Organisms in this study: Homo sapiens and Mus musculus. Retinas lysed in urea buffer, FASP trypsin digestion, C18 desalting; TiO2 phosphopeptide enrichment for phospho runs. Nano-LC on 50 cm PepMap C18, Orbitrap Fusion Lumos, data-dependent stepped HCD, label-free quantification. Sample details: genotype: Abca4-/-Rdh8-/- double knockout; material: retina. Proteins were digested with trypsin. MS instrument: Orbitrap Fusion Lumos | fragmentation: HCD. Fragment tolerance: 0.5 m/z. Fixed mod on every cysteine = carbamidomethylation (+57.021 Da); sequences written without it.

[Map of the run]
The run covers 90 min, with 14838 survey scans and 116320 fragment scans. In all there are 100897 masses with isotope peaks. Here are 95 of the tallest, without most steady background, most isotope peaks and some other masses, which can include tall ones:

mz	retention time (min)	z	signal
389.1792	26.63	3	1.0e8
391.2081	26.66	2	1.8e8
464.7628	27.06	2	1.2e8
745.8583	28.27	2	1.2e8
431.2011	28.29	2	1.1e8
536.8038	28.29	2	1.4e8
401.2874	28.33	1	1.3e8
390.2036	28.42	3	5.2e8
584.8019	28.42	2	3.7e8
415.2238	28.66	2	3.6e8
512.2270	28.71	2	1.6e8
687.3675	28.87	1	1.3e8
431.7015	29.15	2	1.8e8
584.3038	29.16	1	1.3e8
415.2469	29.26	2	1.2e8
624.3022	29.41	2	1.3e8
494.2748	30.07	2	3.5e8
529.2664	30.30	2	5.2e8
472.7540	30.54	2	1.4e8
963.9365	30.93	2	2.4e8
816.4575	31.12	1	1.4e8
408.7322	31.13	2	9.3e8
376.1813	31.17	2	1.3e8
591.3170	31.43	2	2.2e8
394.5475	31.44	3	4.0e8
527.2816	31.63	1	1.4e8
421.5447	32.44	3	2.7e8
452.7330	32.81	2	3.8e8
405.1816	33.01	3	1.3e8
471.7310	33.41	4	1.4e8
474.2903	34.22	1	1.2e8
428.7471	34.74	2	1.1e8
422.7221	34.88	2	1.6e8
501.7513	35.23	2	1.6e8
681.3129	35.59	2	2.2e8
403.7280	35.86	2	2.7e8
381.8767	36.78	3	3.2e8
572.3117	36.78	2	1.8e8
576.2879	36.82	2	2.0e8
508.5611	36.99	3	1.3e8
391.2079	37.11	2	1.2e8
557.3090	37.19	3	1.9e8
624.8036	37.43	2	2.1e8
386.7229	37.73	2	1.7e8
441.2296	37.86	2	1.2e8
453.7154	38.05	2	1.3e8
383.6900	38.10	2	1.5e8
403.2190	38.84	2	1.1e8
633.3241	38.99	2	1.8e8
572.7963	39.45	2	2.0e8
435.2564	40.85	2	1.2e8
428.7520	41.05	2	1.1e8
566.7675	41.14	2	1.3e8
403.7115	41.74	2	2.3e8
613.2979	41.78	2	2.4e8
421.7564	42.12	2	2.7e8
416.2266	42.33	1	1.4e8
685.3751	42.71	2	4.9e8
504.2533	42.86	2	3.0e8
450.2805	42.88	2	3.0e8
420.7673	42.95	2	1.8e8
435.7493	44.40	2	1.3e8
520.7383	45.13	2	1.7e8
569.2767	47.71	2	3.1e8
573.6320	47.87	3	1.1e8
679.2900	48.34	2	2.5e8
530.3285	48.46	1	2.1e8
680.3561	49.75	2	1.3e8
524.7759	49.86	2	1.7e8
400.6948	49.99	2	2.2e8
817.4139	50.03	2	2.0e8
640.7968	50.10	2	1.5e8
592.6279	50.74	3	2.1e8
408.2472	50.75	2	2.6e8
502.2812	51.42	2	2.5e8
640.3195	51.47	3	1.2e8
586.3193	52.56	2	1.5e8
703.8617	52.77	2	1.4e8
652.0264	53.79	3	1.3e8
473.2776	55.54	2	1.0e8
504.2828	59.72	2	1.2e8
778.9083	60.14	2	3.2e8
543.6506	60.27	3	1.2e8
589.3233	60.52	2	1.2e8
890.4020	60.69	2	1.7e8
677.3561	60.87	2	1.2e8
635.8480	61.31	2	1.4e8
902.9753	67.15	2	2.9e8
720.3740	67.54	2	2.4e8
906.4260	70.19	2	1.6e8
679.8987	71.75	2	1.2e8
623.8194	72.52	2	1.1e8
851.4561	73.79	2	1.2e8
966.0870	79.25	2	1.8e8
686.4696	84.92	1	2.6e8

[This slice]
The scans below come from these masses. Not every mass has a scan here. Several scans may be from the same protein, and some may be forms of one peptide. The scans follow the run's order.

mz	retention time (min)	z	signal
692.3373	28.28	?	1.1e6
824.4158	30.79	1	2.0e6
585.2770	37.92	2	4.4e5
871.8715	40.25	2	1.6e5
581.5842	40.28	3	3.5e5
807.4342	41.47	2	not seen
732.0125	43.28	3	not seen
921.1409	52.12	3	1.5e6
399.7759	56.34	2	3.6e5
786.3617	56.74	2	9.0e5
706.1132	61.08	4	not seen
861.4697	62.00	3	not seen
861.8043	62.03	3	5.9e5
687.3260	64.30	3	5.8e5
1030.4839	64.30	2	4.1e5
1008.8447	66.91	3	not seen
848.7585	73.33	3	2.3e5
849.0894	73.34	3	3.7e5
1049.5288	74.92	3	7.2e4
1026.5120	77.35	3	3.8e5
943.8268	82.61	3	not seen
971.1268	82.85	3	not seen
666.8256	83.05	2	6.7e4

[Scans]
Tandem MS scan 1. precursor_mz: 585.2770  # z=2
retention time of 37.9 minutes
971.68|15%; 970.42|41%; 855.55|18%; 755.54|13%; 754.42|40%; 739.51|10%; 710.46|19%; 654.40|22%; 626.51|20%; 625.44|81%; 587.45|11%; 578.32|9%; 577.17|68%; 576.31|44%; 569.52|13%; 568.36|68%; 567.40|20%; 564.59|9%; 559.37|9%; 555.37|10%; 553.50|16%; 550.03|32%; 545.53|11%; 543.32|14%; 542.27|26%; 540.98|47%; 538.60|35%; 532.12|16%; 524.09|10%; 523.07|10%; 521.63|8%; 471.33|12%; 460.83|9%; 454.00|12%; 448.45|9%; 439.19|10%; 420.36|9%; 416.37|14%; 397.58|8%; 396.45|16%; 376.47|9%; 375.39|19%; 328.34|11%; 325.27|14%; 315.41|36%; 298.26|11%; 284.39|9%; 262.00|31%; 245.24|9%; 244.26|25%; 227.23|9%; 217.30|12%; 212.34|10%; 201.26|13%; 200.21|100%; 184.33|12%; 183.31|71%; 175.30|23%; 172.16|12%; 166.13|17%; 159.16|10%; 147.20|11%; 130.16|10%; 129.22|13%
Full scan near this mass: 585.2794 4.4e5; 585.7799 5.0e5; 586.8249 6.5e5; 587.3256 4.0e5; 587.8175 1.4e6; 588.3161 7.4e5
Putative IDs:
1. AQDTESYLSR | 99%
Protein: Isoform 2 of C-terminal-binding protein 2 (Ctbp2, P56546-2) (or a close relative)
Assigned peaks: 200.21 = b2, 625.44 = y5, 183.31 = b2-NH3, 576.31 = precursor-H2O^2, 970.42 = y8, 754.42 = y6, 315.41 = b3, 538.60 = y4, 550.03 = y9^2, 262.00 = y2, 244.26 = y2-H2O, 175.30 = y1, 626.51 = y5 M+1, 375.39 = y3, 855.55 = y7, 416.37 = b4, 755.54 = y6 M+1, 172.16 = a2, 298.26 = b3-NH3

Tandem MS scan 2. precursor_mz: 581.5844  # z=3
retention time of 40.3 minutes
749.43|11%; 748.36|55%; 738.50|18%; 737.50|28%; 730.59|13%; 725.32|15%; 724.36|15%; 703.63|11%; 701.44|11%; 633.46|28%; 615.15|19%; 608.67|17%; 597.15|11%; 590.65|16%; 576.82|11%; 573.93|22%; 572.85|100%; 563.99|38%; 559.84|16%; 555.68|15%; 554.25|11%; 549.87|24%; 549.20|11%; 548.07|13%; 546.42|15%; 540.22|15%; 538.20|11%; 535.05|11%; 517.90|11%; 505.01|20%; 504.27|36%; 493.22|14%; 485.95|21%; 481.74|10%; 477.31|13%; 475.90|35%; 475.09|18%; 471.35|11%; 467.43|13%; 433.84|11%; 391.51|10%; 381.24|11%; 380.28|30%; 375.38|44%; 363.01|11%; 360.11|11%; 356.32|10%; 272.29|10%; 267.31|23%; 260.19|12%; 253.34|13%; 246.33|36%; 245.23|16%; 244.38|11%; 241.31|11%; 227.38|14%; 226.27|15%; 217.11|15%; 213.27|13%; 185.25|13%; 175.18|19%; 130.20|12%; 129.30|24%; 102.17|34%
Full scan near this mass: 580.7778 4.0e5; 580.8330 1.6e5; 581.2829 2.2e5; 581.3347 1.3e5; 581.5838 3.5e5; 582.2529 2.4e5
Putative IDs:
1. EHLLDEEEDEEEAR | 99%
Protein: WD repeat-containing protein 7 (Wdr7, Q920I9)
Assigned peaks: 748.36 = y6, 375.38 = y3, 246.33 = y2, 504.27 = y4, 102.17 = a1, 380.28 = b3, 737.50 = b6, 633.46 = y5, 267.31 = b2, 175.18 = y1, 433.84 = b7^2, 381.24 = b3 M+1

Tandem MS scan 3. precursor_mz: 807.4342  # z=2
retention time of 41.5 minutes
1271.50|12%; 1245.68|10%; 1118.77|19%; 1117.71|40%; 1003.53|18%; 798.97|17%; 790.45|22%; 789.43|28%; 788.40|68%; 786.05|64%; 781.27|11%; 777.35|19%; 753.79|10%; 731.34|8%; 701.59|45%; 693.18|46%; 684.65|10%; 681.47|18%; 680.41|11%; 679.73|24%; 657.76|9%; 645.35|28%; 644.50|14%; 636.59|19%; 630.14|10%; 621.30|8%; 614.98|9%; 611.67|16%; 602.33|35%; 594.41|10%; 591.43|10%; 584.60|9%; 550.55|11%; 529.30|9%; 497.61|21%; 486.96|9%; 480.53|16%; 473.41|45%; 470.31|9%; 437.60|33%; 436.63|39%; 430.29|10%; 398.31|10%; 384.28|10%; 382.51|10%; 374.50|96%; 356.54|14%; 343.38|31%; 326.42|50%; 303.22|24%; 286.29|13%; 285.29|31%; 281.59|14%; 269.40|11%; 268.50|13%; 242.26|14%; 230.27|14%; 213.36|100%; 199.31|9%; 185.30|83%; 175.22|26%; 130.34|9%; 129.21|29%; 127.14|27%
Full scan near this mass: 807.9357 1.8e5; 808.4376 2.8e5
Putative IDs:
1. VILK(+43.01)NSQGEEVAQR | 90%
Protein: Lamin-B1 (Lmnb1, P14733)
Assigned peaks: 213.36 = b2, 374.50 = y3, 185.30 = a2, 788.40 = y7, 326.42 = b3, 473.41 = y4, 701.59 = y12^2, 1117.71 = y10, 602.33 = y5, 285.29 = y2-H2O, 789.43 = y7 M+1, 175.22 = y1, 303.22 = y2, 497.61 = b4, 1118.77 = y10 M+1, 1003.53 = y9, 681.47 = b6-NH3, 480.53 = b4-NH3, 611.67 = b5, 680.41 = b6-H2O, 594.41 = b5-NH3, 731.34 = y6

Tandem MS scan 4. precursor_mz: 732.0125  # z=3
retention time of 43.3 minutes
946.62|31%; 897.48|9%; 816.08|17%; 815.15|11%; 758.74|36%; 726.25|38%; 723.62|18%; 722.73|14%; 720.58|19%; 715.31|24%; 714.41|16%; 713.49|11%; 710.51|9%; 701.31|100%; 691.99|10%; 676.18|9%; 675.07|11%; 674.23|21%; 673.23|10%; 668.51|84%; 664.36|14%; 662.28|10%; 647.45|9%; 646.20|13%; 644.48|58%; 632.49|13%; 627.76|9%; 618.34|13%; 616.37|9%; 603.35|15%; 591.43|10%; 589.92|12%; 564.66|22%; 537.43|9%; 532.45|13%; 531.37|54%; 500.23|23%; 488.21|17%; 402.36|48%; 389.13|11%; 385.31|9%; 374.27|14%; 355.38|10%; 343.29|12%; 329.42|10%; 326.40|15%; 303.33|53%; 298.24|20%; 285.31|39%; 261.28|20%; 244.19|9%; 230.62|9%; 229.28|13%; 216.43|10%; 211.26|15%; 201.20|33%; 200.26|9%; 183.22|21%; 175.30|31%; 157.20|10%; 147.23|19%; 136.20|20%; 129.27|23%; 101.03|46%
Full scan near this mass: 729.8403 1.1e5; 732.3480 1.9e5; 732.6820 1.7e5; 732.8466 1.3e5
Putative IDs:
1. SSQVYNDICERPVDSTPAR | 99%
Protein: Isoform 2 of C-terminal-binding protein 2 (Ctbp2, P56546-2)
Assigned peaks: 701.31 = y12^2, 644.48 = y11^2, 531.37 = y5, 303.33 = b3, 402.36 = b4, 285.31 = b3-H2O, 726.25 = precursor-H2O^3, 758.74 = y13^2, 946.62 = y16^2, 175.30 = y1, 564.66 = y10^2, 136.20 = imm(Y), 147.23 = a2, 229.28 = y2-NH3, 532.45 = y5 M+1, 343.29 = y3, 589.92 = b10-H2O^2, 157.20 = b2-H2O or y1-H2O, 385.31 = b4-NH3, 537.43 = a5

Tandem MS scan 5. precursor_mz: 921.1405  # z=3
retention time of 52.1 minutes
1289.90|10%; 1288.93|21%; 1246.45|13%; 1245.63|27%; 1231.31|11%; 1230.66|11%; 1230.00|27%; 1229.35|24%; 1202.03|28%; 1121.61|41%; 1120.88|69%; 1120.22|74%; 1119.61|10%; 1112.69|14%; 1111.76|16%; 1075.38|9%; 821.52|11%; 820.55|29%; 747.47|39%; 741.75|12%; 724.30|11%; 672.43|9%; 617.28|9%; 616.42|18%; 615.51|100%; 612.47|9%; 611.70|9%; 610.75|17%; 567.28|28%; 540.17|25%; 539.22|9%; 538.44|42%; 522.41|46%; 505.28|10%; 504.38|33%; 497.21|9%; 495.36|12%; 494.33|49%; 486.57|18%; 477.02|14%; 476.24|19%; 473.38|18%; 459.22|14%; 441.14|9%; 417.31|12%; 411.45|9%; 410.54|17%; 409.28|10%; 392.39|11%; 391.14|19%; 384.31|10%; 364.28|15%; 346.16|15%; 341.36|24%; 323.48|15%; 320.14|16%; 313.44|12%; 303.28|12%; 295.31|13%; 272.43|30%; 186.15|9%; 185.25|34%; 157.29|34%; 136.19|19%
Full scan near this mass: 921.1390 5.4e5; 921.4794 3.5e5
Putative IDs:
1. LASSYPSQAGVALTANPGPSAPLHSNPR selected as M+1 | 75%
2. LASSYPSQ(+0.98)AGVALTANPGPSAPLHSNPR | 5%
Protein: Isoform 2 of C-terminal-binding protein 2 (Ctbp2, P56546-2)
Assigned peaks for the leading candidate: 615.51 = y12^2, 1120.22 = y23^2, 522.41 = b5, 538.44 = y10^2, 747.47 = y23^3, 157.29 = a2, 185.25 = b2, 504.38 = b5-H2O, 272.43 = y2 or b3, 820.55 = y7, 1202.03 = y24^2, 1230.00 = y12, 341.36 = b4-H2O, 1288.93 = y26^2, 136.19 = imm(Y), 473.38 = y4, 821.52 = y7 M+1, 505.28 = b5-H2O M+1, 672.43 = y13^2

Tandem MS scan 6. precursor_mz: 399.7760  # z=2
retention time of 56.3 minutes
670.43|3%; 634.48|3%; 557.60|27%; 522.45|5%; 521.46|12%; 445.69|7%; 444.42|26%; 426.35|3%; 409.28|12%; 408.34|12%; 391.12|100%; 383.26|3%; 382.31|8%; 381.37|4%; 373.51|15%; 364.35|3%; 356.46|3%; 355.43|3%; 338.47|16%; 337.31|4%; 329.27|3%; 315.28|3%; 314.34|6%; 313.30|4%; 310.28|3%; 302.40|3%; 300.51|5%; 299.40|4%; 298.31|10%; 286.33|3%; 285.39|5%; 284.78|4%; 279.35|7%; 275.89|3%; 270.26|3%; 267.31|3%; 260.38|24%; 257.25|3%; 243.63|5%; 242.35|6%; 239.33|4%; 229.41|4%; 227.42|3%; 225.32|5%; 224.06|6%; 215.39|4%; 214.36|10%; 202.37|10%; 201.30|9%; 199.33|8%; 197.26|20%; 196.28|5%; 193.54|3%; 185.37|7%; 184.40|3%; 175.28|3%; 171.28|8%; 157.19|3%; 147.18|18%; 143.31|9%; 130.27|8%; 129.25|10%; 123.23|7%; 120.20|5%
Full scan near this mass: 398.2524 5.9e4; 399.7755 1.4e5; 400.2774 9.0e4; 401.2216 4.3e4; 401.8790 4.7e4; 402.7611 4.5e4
Putative IDs:
1. QLLAILK | 98%
Protein: Cone cGMP-specific 3',5'-cyclic phosphodiesterase subunit alpha' (Pde6c, Q91ZQ1) (or a close relative)
Assigned peaks: 391.12 = precursor-H2O^2, 557.60 = y5, 444.42 = y4, 260.38 = y2, 147.18 = y1, 338.47 = b3-NH3, 373.51 = y3, 408.34 = b4-H2O, 521.46 = b5-H2O, 214.36 = a2, 129.25 = y1-H2O, 225.32 = b2-NH3, 337.31 = b3-H2O, 426.35 = b4

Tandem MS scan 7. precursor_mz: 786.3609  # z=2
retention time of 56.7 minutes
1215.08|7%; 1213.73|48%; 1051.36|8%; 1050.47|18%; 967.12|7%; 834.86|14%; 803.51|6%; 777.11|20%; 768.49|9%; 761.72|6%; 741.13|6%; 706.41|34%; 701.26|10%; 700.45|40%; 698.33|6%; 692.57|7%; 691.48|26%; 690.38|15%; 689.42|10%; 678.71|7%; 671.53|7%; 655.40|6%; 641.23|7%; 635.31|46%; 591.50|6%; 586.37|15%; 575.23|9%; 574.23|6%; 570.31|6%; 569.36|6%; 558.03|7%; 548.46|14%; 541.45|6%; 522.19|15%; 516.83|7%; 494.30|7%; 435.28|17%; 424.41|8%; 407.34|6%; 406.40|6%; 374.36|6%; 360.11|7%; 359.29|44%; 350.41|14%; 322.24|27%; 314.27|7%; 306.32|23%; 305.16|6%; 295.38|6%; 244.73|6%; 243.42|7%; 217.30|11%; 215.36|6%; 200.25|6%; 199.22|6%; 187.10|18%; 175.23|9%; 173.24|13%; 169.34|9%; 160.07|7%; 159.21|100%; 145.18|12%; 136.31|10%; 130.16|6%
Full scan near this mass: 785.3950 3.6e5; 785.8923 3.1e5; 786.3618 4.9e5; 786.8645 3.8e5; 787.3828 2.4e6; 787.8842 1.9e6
Putative IDs:
1. TAWYSEQASLEMR | 99%
Protein: Isoform 2 of C-terminal-binding protein 2 (Ctbp2, P56546-2) (or a close relative)
Assigned peaks: 159.21 = imm(W), 1213.73 = y10, 635.31 = y5, 359.29 = b3, 700.45 = y11^2, 706.41 = y6, 691.48 = y11-H2O^2, 306.32 = y2, 1050.47 = y9, 435.28 = y3, 522.19 = b4, 548.46 = y4, 173.24 = b2, 145.18 = a2, 689.42 = y6-NH3, 136.31 = imm(Y), 175.23 = y1, 1051.36 = y9 M+1, 360.11 = b3 M+1, 494.30 = a4, 591.50 = b5-H2O

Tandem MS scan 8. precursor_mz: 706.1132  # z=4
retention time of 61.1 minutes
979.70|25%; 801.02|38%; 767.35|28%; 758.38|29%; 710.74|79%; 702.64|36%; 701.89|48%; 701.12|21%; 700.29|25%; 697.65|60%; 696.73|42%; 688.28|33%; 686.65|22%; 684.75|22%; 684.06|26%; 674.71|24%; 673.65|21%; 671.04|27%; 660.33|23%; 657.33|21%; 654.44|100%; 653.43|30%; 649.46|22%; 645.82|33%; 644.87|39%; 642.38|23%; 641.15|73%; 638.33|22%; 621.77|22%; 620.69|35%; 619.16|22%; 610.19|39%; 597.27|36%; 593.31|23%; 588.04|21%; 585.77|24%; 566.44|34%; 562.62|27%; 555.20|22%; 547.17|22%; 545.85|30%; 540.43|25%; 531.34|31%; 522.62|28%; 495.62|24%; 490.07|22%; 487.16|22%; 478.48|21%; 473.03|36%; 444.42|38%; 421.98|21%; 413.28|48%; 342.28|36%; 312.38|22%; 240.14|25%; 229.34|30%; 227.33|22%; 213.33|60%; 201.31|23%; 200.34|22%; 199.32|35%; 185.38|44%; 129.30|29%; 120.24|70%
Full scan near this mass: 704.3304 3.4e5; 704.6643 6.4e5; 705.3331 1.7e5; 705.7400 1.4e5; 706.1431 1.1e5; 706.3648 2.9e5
Putative IDs:
1. QKEVNENFAIDLIAQQ(+0.98)PVNEVEHR | 15%
2. QKEVNENFAIDLIAQ(+0.98)QPVNEVEHR | 10%
3. QKEVNENFAIDLIAQQPVNEVEHR selected as M+1 | 10%
Protein: NADH dehydrogenase [ubiquinone] iron-sulfur protein 6, mitochondrial (Ndufs6, P52503), if the peptide is right
Assigned peaks for the leading candidate: 654.44 = y11^2, 710.74 = y12^2, 120.24 = imm(F), 644.87 = b11^2, 229.34 = a2, 129.30 = b2^2, 758.38 = b13^2 or y13-H2O^2, 767.35 = y13^2, 540.43 = y4, 240.14 = b2-NH3, 979.70 = y8, 312.38 = y2, 421.98 = b7^2

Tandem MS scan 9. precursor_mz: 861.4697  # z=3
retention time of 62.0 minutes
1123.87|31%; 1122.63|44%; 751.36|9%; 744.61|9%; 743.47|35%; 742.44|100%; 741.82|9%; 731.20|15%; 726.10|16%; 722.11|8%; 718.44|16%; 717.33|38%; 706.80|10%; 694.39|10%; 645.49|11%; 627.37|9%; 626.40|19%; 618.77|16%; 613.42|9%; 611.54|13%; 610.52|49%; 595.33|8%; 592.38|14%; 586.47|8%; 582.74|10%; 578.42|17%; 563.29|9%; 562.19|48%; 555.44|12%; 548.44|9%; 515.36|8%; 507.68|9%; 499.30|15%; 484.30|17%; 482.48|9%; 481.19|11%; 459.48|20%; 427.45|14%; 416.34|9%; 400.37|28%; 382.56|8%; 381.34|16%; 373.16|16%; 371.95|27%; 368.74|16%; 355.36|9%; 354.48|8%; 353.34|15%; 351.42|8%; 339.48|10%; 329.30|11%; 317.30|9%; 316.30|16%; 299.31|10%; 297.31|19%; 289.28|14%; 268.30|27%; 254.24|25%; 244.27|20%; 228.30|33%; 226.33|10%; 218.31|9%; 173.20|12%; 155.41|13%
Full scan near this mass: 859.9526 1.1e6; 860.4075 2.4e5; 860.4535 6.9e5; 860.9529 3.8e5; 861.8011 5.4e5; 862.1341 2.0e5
Putative IDs:
1. ATVQPLPQAAGPSNQPGLLPSVSQPK | 90%
Protein: AP2-associated protein kinase 1 (Aak1, Q3UHJ0)
Assigned peaks: 742.44 = y7, 610.52 = b6, 562.19 = y11^2, 1122.63 = y11, 743.47 = y7 M+1, 400.37 = b4, 254.24 = b3-H2O, 459.48 = y4, 244.27 = y2, 731.20 = b15^2, 592.38 = b6-H2O, 611.54 = b6 M+1, 173.20 = b2, 645.49 = y6, 226.33 = y2-H2O, 722.11 = b15-H2O^2

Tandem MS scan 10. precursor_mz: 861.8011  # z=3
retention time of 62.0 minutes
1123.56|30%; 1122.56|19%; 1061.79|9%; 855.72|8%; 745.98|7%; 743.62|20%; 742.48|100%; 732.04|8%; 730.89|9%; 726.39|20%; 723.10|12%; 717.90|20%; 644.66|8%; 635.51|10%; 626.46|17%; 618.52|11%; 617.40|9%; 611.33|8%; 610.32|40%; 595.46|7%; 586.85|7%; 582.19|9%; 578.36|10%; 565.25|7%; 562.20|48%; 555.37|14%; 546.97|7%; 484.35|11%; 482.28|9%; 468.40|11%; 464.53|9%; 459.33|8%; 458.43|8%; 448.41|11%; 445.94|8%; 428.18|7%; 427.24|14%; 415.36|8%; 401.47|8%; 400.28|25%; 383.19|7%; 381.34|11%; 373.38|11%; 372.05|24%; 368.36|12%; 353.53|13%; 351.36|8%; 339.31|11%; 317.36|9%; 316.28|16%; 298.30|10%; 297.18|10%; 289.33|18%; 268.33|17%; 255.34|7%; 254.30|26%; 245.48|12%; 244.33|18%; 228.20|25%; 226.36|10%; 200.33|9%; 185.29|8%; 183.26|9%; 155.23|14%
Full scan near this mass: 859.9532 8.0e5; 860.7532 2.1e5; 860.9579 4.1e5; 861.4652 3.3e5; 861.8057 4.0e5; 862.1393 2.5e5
Putative IDs:
1. ATVQPLPQAAGPSNQPGLLPSVSQPK selected as M+1 | 80%
Protein: AP2-associated protein kinase 1 (Aak1, Q3UHJ0), if the peptide is right
Assigned peaks: 742.48 = y7, 562.20 = y11^2, 610.32 = b6, 400.28 = b4, 372.05 = y3 or y7^2, 743.62 = y7 M+1, 726.39 = y14^2, 1122.56 = y11, 244.33 = y2 or a3, 730.89 = b15^2, 611.33 = b6 M+1, 401.47 = b4 M+1, 459.33 = y4, 383.19 = b4-NH3

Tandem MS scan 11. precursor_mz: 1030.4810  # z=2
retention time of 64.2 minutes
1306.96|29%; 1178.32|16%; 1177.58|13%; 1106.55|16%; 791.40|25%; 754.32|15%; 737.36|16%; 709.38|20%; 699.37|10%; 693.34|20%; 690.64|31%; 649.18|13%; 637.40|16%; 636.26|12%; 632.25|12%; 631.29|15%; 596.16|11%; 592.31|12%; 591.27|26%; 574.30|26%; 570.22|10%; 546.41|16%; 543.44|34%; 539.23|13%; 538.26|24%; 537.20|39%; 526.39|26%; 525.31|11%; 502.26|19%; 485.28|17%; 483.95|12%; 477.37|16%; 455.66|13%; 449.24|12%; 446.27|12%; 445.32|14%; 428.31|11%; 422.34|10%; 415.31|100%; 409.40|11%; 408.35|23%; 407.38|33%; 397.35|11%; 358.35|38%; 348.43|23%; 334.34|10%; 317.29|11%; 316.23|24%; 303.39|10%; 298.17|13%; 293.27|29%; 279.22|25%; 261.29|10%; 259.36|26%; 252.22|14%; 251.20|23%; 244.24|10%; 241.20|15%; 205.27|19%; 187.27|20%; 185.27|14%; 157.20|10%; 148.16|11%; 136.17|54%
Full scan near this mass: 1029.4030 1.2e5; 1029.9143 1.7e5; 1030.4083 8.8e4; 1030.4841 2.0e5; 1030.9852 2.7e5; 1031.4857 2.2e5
Putative IDs:
1. LAYENYEADLSTFQGPGGK | 99%
Protein: Isoform 2 of C-terminal-binding protein 2 (Ctbp2, P56546-2)
Assigned peaks: 415.31 = y5, 136.17 = imm(Y), 358.35 = y4, 543.44 = y6, 690.64 = y7, 1306.96 = y13, 526.39 = y6-NH3, 591.27 = b5, 574.30 = b5-NH3, 791.40 = y8, 348.43 = b3, 187.27 = y2-NH3, 1106.55 = y11, 477.37 = b4, 737.36 = b6-NH3, 754.32 = b6, 185.27 = b2, 1177.58 = y12, 449.24 = a4, 592.31 = b5 M+1, 525.31 = y6-H2O, 397.35 = y5-H2O, 261.29 = y3, 244.24 = y3-NH3, 157.20 = a2

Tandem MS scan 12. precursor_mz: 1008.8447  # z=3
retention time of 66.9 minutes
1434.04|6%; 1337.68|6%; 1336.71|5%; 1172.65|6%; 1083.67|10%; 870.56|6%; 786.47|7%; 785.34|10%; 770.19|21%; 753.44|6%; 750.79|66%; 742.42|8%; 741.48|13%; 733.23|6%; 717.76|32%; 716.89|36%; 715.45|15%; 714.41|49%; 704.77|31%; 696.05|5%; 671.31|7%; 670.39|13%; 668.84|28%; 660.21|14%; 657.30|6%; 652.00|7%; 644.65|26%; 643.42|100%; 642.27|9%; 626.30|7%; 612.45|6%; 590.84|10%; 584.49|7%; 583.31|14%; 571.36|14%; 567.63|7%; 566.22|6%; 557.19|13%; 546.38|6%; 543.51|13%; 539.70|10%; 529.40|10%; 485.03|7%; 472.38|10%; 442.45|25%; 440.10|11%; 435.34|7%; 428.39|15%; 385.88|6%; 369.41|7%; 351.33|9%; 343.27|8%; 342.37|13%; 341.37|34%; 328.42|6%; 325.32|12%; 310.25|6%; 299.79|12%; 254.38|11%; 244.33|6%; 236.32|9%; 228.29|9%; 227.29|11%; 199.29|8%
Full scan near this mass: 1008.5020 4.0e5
Putative IDs:
1. QVAPTCLVVDPSSAVPTENSTGVAPGSLNR selected as M+1 | 85%
Protein: Isoform 2 of C-terminal-binding protein 2 (Ctbp2, P56546-2)
Assigned peaks: 643.42 = y6, 750.79 = y15^2, 714.41 = y7, 770.19 = b7, 715.45 = y7 M+1, 741.48 = y15-H2O^2, 590.84 = b11^2, 472.38 = y4-NH3, 1083.67 = b10, 626.30 = y6-NH3, 1337.68 = b13-NH3, 1172.65 = y12, 546.38 = y5, 657.30 = b6, 753.44 = b7-NH3, 870.56 = y9, 1336.71 = b13-H2O

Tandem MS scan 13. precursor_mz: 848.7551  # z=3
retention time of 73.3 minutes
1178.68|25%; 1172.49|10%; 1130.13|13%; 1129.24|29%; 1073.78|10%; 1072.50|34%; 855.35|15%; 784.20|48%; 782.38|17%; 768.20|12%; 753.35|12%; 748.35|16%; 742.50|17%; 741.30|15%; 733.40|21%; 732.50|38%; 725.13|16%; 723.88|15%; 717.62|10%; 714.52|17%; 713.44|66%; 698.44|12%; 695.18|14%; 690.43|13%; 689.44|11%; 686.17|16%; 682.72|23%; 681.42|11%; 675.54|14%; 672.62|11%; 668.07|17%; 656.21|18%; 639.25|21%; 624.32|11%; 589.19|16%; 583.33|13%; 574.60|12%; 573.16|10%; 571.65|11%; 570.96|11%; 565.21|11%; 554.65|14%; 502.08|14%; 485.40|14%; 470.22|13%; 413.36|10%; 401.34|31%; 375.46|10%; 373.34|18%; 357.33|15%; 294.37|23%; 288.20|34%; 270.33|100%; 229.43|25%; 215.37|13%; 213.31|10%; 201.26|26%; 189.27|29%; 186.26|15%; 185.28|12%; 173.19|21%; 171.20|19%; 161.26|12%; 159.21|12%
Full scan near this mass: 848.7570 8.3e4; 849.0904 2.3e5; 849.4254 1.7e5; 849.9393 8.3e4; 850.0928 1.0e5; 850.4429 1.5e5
Putative IDs:
1. STVLSLDWHPNNVLLAAGSCDFK | 99%
Protein: Actin-related protein 2/3 complex subunit 1A (Arpc1a, Q9R0Q6) (or a close relative)
Assigned peaks: 270.33 = b3-H2O, 713.44 = y6, 784.20 = y7, 732.50 = b13^2, 288.20 = b3, 1072.50 = y19^2, 401.34 = b4, 189.27 = b2, 1129.24 = y20^2, 1178.68 = y21^2, 294.37 = y2, 171.20 = b2-H2O, 656.21 = y5, 714.52 = y6 M+1, 855.35 = y8, 357.33 = y6^2, 753.35 = y14^2 or y20^3, 159.21 = imm(W), 698.44 = b7-H2O, 161.26 = a2

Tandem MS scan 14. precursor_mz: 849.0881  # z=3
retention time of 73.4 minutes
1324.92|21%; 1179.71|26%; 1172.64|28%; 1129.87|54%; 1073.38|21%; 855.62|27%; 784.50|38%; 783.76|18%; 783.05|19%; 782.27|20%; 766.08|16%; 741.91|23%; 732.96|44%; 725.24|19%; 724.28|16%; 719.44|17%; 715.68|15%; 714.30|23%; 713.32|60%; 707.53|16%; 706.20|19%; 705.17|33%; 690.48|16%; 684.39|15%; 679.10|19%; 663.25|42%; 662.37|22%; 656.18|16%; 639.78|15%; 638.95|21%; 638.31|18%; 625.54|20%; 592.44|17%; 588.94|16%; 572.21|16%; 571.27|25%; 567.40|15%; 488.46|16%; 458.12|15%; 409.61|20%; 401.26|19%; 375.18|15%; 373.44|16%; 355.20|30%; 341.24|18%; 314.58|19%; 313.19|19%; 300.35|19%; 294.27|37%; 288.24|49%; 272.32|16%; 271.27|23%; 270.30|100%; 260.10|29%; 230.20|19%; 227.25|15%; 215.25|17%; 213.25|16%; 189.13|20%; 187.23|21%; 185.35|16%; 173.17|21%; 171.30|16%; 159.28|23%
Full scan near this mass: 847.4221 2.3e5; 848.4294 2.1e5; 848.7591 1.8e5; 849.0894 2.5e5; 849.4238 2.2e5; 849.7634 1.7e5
Relative to scan 13, the neutral mass is about 1.00 Da heavier. Recurring here: scan 13's b2, b3, b4, b13^2, y2, y6 and y7.
Putative IDs:
1. STVLSLDWHPNN(+0.98)VLLAAGSCDFK | 55%
2. STVLSLDWHPN(+0.98)NVLLAAGSCDFK | 35%
Protein: Actin-related protein 2/3 complex subunit 1A (Arpc1a, Q9R0Q6) (or a close relative)
Assigned peaks for the leading candidate: 270.30 = b3-H2O, 713.32 = y6, 1129.87 = y20^2, 288.24 = b3, 732.96 = b13^2, 784.50 = y7, 294.27 = y2, 705.17 = y13^2, 159.28 = imm(W), 714.30 = y6 M+1, 1073.38 = y19^2, 189.13 = b2, 401.26 = b4, 638.31 = y5-H2O, 488.46 = b5

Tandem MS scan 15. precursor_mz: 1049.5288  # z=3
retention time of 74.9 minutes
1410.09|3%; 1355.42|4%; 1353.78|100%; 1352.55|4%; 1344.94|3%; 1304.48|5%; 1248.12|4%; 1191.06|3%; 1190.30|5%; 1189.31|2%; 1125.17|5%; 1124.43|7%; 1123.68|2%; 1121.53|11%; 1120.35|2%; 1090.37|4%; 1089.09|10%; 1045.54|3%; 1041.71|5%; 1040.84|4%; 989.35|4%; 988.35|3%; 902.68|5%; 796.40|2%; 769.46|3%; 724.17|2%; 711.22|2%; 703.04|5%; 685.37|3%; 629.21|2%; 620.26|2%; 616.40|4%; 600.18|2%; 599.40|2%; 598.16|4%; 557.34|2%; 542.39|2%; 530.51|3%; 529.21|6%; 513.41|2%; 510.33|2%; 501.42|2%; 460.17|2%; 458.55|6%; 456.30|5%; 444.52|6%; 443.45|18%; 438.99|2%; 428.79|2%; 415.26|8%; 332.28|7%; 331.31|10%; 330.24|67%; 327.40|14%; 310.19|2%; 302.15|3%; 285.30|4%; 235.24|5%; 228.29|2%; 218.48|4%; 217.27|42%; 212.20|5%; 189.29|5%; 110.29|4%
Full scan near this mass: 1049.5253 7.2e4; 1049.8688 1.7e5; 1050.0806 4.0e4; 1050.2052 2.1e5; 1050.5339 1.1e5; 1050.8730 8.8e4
Putative IDs:
1. SELLPNDMASLGTTALQFHPAGPLQTPSPR | 90%
Protein: Isoform 2 of C-terminal-binding protein 2 (Ctbp2, P56546-2)
Assigned peaks: 330.24 = b3, 217.27 = b2, 443.45 = b4, 1124.43 = y22^2, 444.52 = b4 M+1, 1304.48 = y25^2, 456.30 = y4, 189.29 = a2, 703.04 = y13^2, 110.29 = imm(H), 769.46 = b7, 685.37 = y6, 557.34 = y5

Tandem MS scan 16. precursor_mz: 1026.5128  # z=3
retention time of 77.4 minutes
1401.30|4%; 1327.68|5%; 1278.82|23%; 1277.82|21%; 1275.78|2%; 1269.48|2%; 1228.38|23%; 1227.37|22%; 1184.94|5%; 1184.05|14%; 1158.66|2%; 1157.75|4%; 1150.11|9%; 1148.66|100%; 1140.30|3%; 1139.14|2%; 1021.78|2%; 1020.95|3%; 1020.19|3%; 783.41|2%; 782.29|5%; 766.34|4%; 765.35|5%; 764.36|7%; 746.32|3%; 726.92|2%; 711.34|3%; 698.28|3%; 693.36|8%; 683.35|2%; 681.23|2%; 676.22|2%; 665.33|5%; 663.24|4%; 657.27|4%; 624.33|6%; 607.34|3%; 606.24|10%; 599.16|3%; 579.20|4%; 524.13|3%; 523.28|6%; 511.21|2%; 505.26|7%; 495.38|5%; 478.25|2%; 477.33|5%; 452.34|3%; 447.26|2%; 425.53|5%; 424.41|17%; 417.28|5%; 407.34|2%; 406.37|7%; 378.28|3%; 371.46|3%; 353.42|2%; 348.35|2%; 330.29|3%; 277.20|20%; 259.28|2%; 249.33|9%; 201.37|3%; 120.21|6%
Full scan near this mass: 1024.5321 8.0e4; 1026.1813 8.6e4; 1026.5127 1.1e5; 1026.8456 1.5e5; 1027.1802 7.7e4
Putative IDs:
1. EFFVTSAPWSVIDQ(+0.98)QAIHPELNGATYR | 35%
2. EFFVTSAPWSVIDQQ(+0.98)AIHPELNGATYR | 30%
3. EFFVTSAPWSVIDQQAIHPELN(+0.98)GATYR | 10%
Protein: Isoform 2 of C-terminal-binding protein 2 (Ctbp2, P56546-2) (or a close relative), if the peptide is right
Assigned peaks for the leading candidate: 1148.66 = y20^2, 1227.37 = y22^2, 1277.82 = y23^2, 277.20 = b2, 424.41 = b3, 1184.05 = y21^2, 606.24 = b5-H2O, 249.33 = a2, 693.36 = b6-H2O, 764.36 = b7-H2O, 505.26 = b4-H2O, 120.21 = imm(F), 523.28 = b4, 624.33 = b5, 1327.68 = y24^2, 782.29 = b7, 425.53 = b3 M+1, 765.35 = b7-H2O M+1, 1401.30 = y25^2, 1157.75 = y10, 711.34 = b6, 607.34 = b5-H2O M+1, 783.41 = b7 M+1, 681.23 = y6, 1158.66 = y10 M+1

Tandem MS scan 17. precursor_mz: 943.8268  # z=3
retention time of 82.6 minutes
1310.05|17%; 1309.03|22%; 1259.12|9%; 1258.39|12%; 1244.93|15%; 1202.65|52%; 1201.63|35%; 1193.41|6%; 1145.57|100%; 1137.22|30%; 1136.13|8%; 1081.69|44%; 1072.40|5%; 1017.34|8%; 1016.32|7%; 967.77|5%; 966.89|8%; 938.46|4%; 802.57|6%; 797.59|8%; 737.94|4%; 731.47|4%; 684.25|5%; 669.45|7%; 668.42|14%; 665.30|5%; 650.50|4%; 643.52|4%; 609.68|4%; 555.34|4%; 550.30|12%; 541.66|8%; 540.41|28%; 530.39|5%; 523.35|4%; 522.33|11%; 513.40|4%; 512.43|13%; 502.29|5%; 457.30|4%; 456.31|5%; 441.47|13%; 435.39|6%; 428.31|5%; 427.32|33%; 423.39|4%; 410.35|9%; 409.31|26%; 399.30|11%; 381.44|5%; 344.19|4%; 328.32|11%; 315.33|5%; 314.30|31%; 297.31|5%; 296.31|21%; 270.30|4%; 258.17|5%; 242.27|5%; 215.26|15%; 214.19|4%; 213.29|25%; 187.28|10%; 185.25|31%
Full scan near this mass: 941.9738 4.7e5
Putative IDs:
1. LVTLLQEVDTIEQETIKPLDDCQK selected as M+1 | 85%
Protein: Cytokine receptor-like factor 3 (Crlf3, Q9Z2L7)
Assigned peaks: 1201.63 = y20^2, 427.32 = b4, 314.30 = b3, 185.25 = a2, 540.41 = b5, 409.31 = b4-H2O, 213.29 = b2, 1309.03 = y22^2, 296.31 = b3-H2O, 668.42 = b6, 512.43 = a5, 550.30 = y4, 1258.39 = y21^2, 522.33 = b5-H2O, 399.30 = a4 or b7^2, 410.35 = b4-H2O M+1, 1136.13 = y19-H2O^2, 669.45 = b6 M+1, 435.39 = y3, 802.57 = y13^2, 428.31 = b4 M+1, 258.17 = y2-NH3, 502.29 = y8^2, 665.30 = y5, 523.35 = b5-H2O M+1, 650.50 = b6-H2O, 737.94 = y12^2

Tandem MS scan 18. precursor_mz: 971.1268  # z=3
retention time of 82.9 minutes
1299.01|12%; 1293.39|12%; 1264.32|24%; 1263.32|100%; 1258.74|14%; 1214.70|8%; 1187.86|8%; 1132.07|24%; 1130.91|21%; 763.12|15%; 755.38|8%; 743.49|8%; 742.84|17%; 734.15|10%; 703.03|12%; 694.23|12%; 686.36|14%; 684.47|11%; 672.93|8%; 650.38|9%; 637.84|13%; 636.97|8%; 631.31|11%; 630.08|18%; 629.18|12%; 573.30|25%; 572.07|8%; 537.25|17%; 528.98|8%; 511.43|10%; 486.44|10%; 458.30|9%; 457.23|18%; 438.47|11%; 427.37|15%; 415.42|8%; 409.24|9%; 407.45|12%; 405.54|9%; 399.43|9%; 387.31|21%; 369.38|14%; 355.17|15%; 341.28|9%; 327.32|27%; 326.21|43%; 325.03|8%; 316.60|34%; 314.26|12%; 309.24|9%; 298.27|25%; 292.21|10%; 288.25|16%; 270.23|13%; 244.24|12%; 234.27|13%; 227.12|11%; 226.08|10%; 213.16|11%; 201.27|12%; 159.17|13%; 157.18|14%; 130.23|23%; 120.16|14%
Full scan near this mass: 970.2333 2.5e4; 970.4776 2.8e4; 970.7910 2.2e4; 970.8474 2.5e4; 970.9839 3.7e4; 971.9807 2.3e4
Putative IDs:
1. EWAPGAEGVFLTGEFSGWNPFSHPYK selected as M+1 | 15%
2. EWAPGAEGVFLTGEFSGWN(+0.98)PFSHPYK | 15%
Protein: 1,4-alpha-glucan-branching enzyme (Gbe1, Q9D6Y9), if the peptide is right
Assigned peaks for the leading candidate: 316.60 = y5^2, 298.27 = b2-H2O, 130.23 = y1-NH3, 387.31 = b3, 288.25 = a2, 120.16 = imm(F), 1258.74 = b12, 159.17 = imm(W), 407.45 = y3, 438.47 = y7^2, 734.15 = y12^2, 292.21 = y2-H2O

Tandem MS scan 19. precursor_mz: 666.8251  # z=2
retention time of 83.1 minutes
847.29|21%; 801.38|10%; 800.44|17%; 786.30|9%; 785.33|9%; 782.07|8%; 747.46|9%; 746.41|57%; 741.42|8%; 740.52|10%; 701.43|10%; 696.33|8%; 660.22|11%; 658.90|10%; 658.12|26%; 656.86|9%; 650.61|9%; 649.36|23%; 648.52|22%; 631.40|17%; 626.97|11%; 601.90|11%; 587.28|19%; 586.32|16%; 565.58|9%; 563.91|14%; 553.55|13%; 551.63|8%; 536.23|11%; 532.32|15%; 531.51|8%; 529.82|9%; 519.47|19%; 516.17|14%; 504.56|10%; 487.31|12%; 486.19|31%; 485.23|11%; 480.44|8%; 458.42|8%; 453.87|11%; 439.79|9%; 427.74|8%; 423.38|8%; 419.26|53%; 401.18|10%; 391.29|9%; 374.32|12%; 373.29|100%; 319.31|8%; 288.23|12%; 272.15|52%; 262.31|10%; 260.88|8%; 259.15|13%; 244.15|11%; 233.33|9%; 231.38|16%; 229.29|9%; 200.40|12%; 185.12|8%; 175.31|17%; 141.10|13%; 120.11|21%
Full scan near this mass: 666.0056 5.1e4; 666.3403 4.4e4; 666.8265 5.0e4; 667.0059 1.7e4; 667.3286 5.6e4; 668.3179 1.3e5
Putative IDs:
1. (-17.03)-QFNLTDDDLLR | 99%
Protein: 1,4-alpha-glucan-branching enzyme (Gbe1, Q9D6Y9)
Assigned peaks: 373.29 = b3, 746.41 = y6, 486.19 = b4, 658.12 = precursor-H2O^2, 847.29 = y7, 120.11 = imm(F), 587.28 = b5, 175.31 = y1, 631.40 = y5, 516.17 = y4, 259.15 = b2, 288.23 = y2, 374.32 = b3 M+1, 487.31 = b4 M+1, 401.18 = y3, 747.46 = y6 M+1

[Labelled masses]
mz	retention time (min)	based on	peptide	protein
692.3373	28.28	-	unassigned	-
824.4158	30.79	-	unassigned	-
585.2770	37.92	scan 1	AQDTESYLSR	Ctbp2 (or a close relative)
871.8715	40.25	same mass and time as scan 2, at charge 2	EHLLDEEEDEEEAR	Wdr7
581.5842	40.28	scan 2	EHLLDEEEDEEEAR	Wdr7
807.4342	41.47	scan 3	VILK(+43.01)NSQGEEVAQR	Lmnb1
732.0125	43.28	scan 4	SSQVYNDICERPVDSTPAR	Ctbp2
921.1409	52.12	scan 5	LASSYPSQAGVALTANPGPSAPLHSNPR selected as M+1 (modification uncertain)	Ctbp2
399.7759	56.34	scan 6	QLLAILK	Pde6c (or a close relative)
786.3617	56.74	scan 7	TAWYSEQASLEMR	Ctbp2 (or a close relative)
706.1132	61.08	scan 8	QKEVNENFAIDLIAQQ(+0.98)PVNEVEHR (only a guess)	Ndufs6, if the peptide is right
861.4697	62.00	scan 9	ATVQPLPQAAGPSNQPGLLPSVSQPK	Aak1
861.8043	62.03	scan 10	ATVQPLPQAAGPSNQPGLLPSVSQPK selected as M+1 (uncertain)	Aak1, if the peptide is right
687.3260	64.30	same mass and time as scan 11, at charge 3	LAYENYEADLSTFQGPGGK	Ctbp2
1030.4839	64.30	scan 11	LAYENYEADLSTFQGPGGK	Ctbp2
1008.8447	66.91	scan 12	QVAPTCLVVDPSSAVPTENSTGVAPGSLNR selected as M+1	Ctbp2
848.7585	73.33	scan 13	STVLSLDWHPNNVLLAAGSCDFK	Arpc1a (or a close relative)
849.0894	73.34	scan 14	STVLSLDWHPNN(+0.98)VLLAAGSCDFK (site uncertain)	Arpc1a (or a close relative)
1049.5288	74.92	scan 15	SELLPNDMASLGTTALQFHPAGPLQTPSPR	Ctbp2
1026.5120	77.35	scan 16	EFFVTSAPWSVIDQ(+0.98)QAIHPELNGATYR (only a guess)	Ctbp2 (or a close relative), if the peptide is right
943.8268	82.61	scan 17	LVTLLQEVDTIEQETIKPLDDCQK selected as M+1	Crlf3
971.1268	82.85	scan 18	EWAPGAEGVFLTGEFSGWNPFSHPYK selected as M+1 (only a guess)	Gbe1, if the peptide is right
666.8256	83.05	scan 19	(-17.03)-QFNLTDDDLLR	Gbe1

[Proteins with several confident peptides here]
- Scans 1, 4, 5, 7, 11, 12 and 15: 7 peptides of Isoform 2 of C-terminal-binding protein 2 (Ctbp2, P56546-2). These scans cover residues 55-64, 201-249, 262-280, 370-399, 452-479 and 865-877 of its 988 residues. 2 of the peptides could also come from a close relative. Scan 16 may belong here too.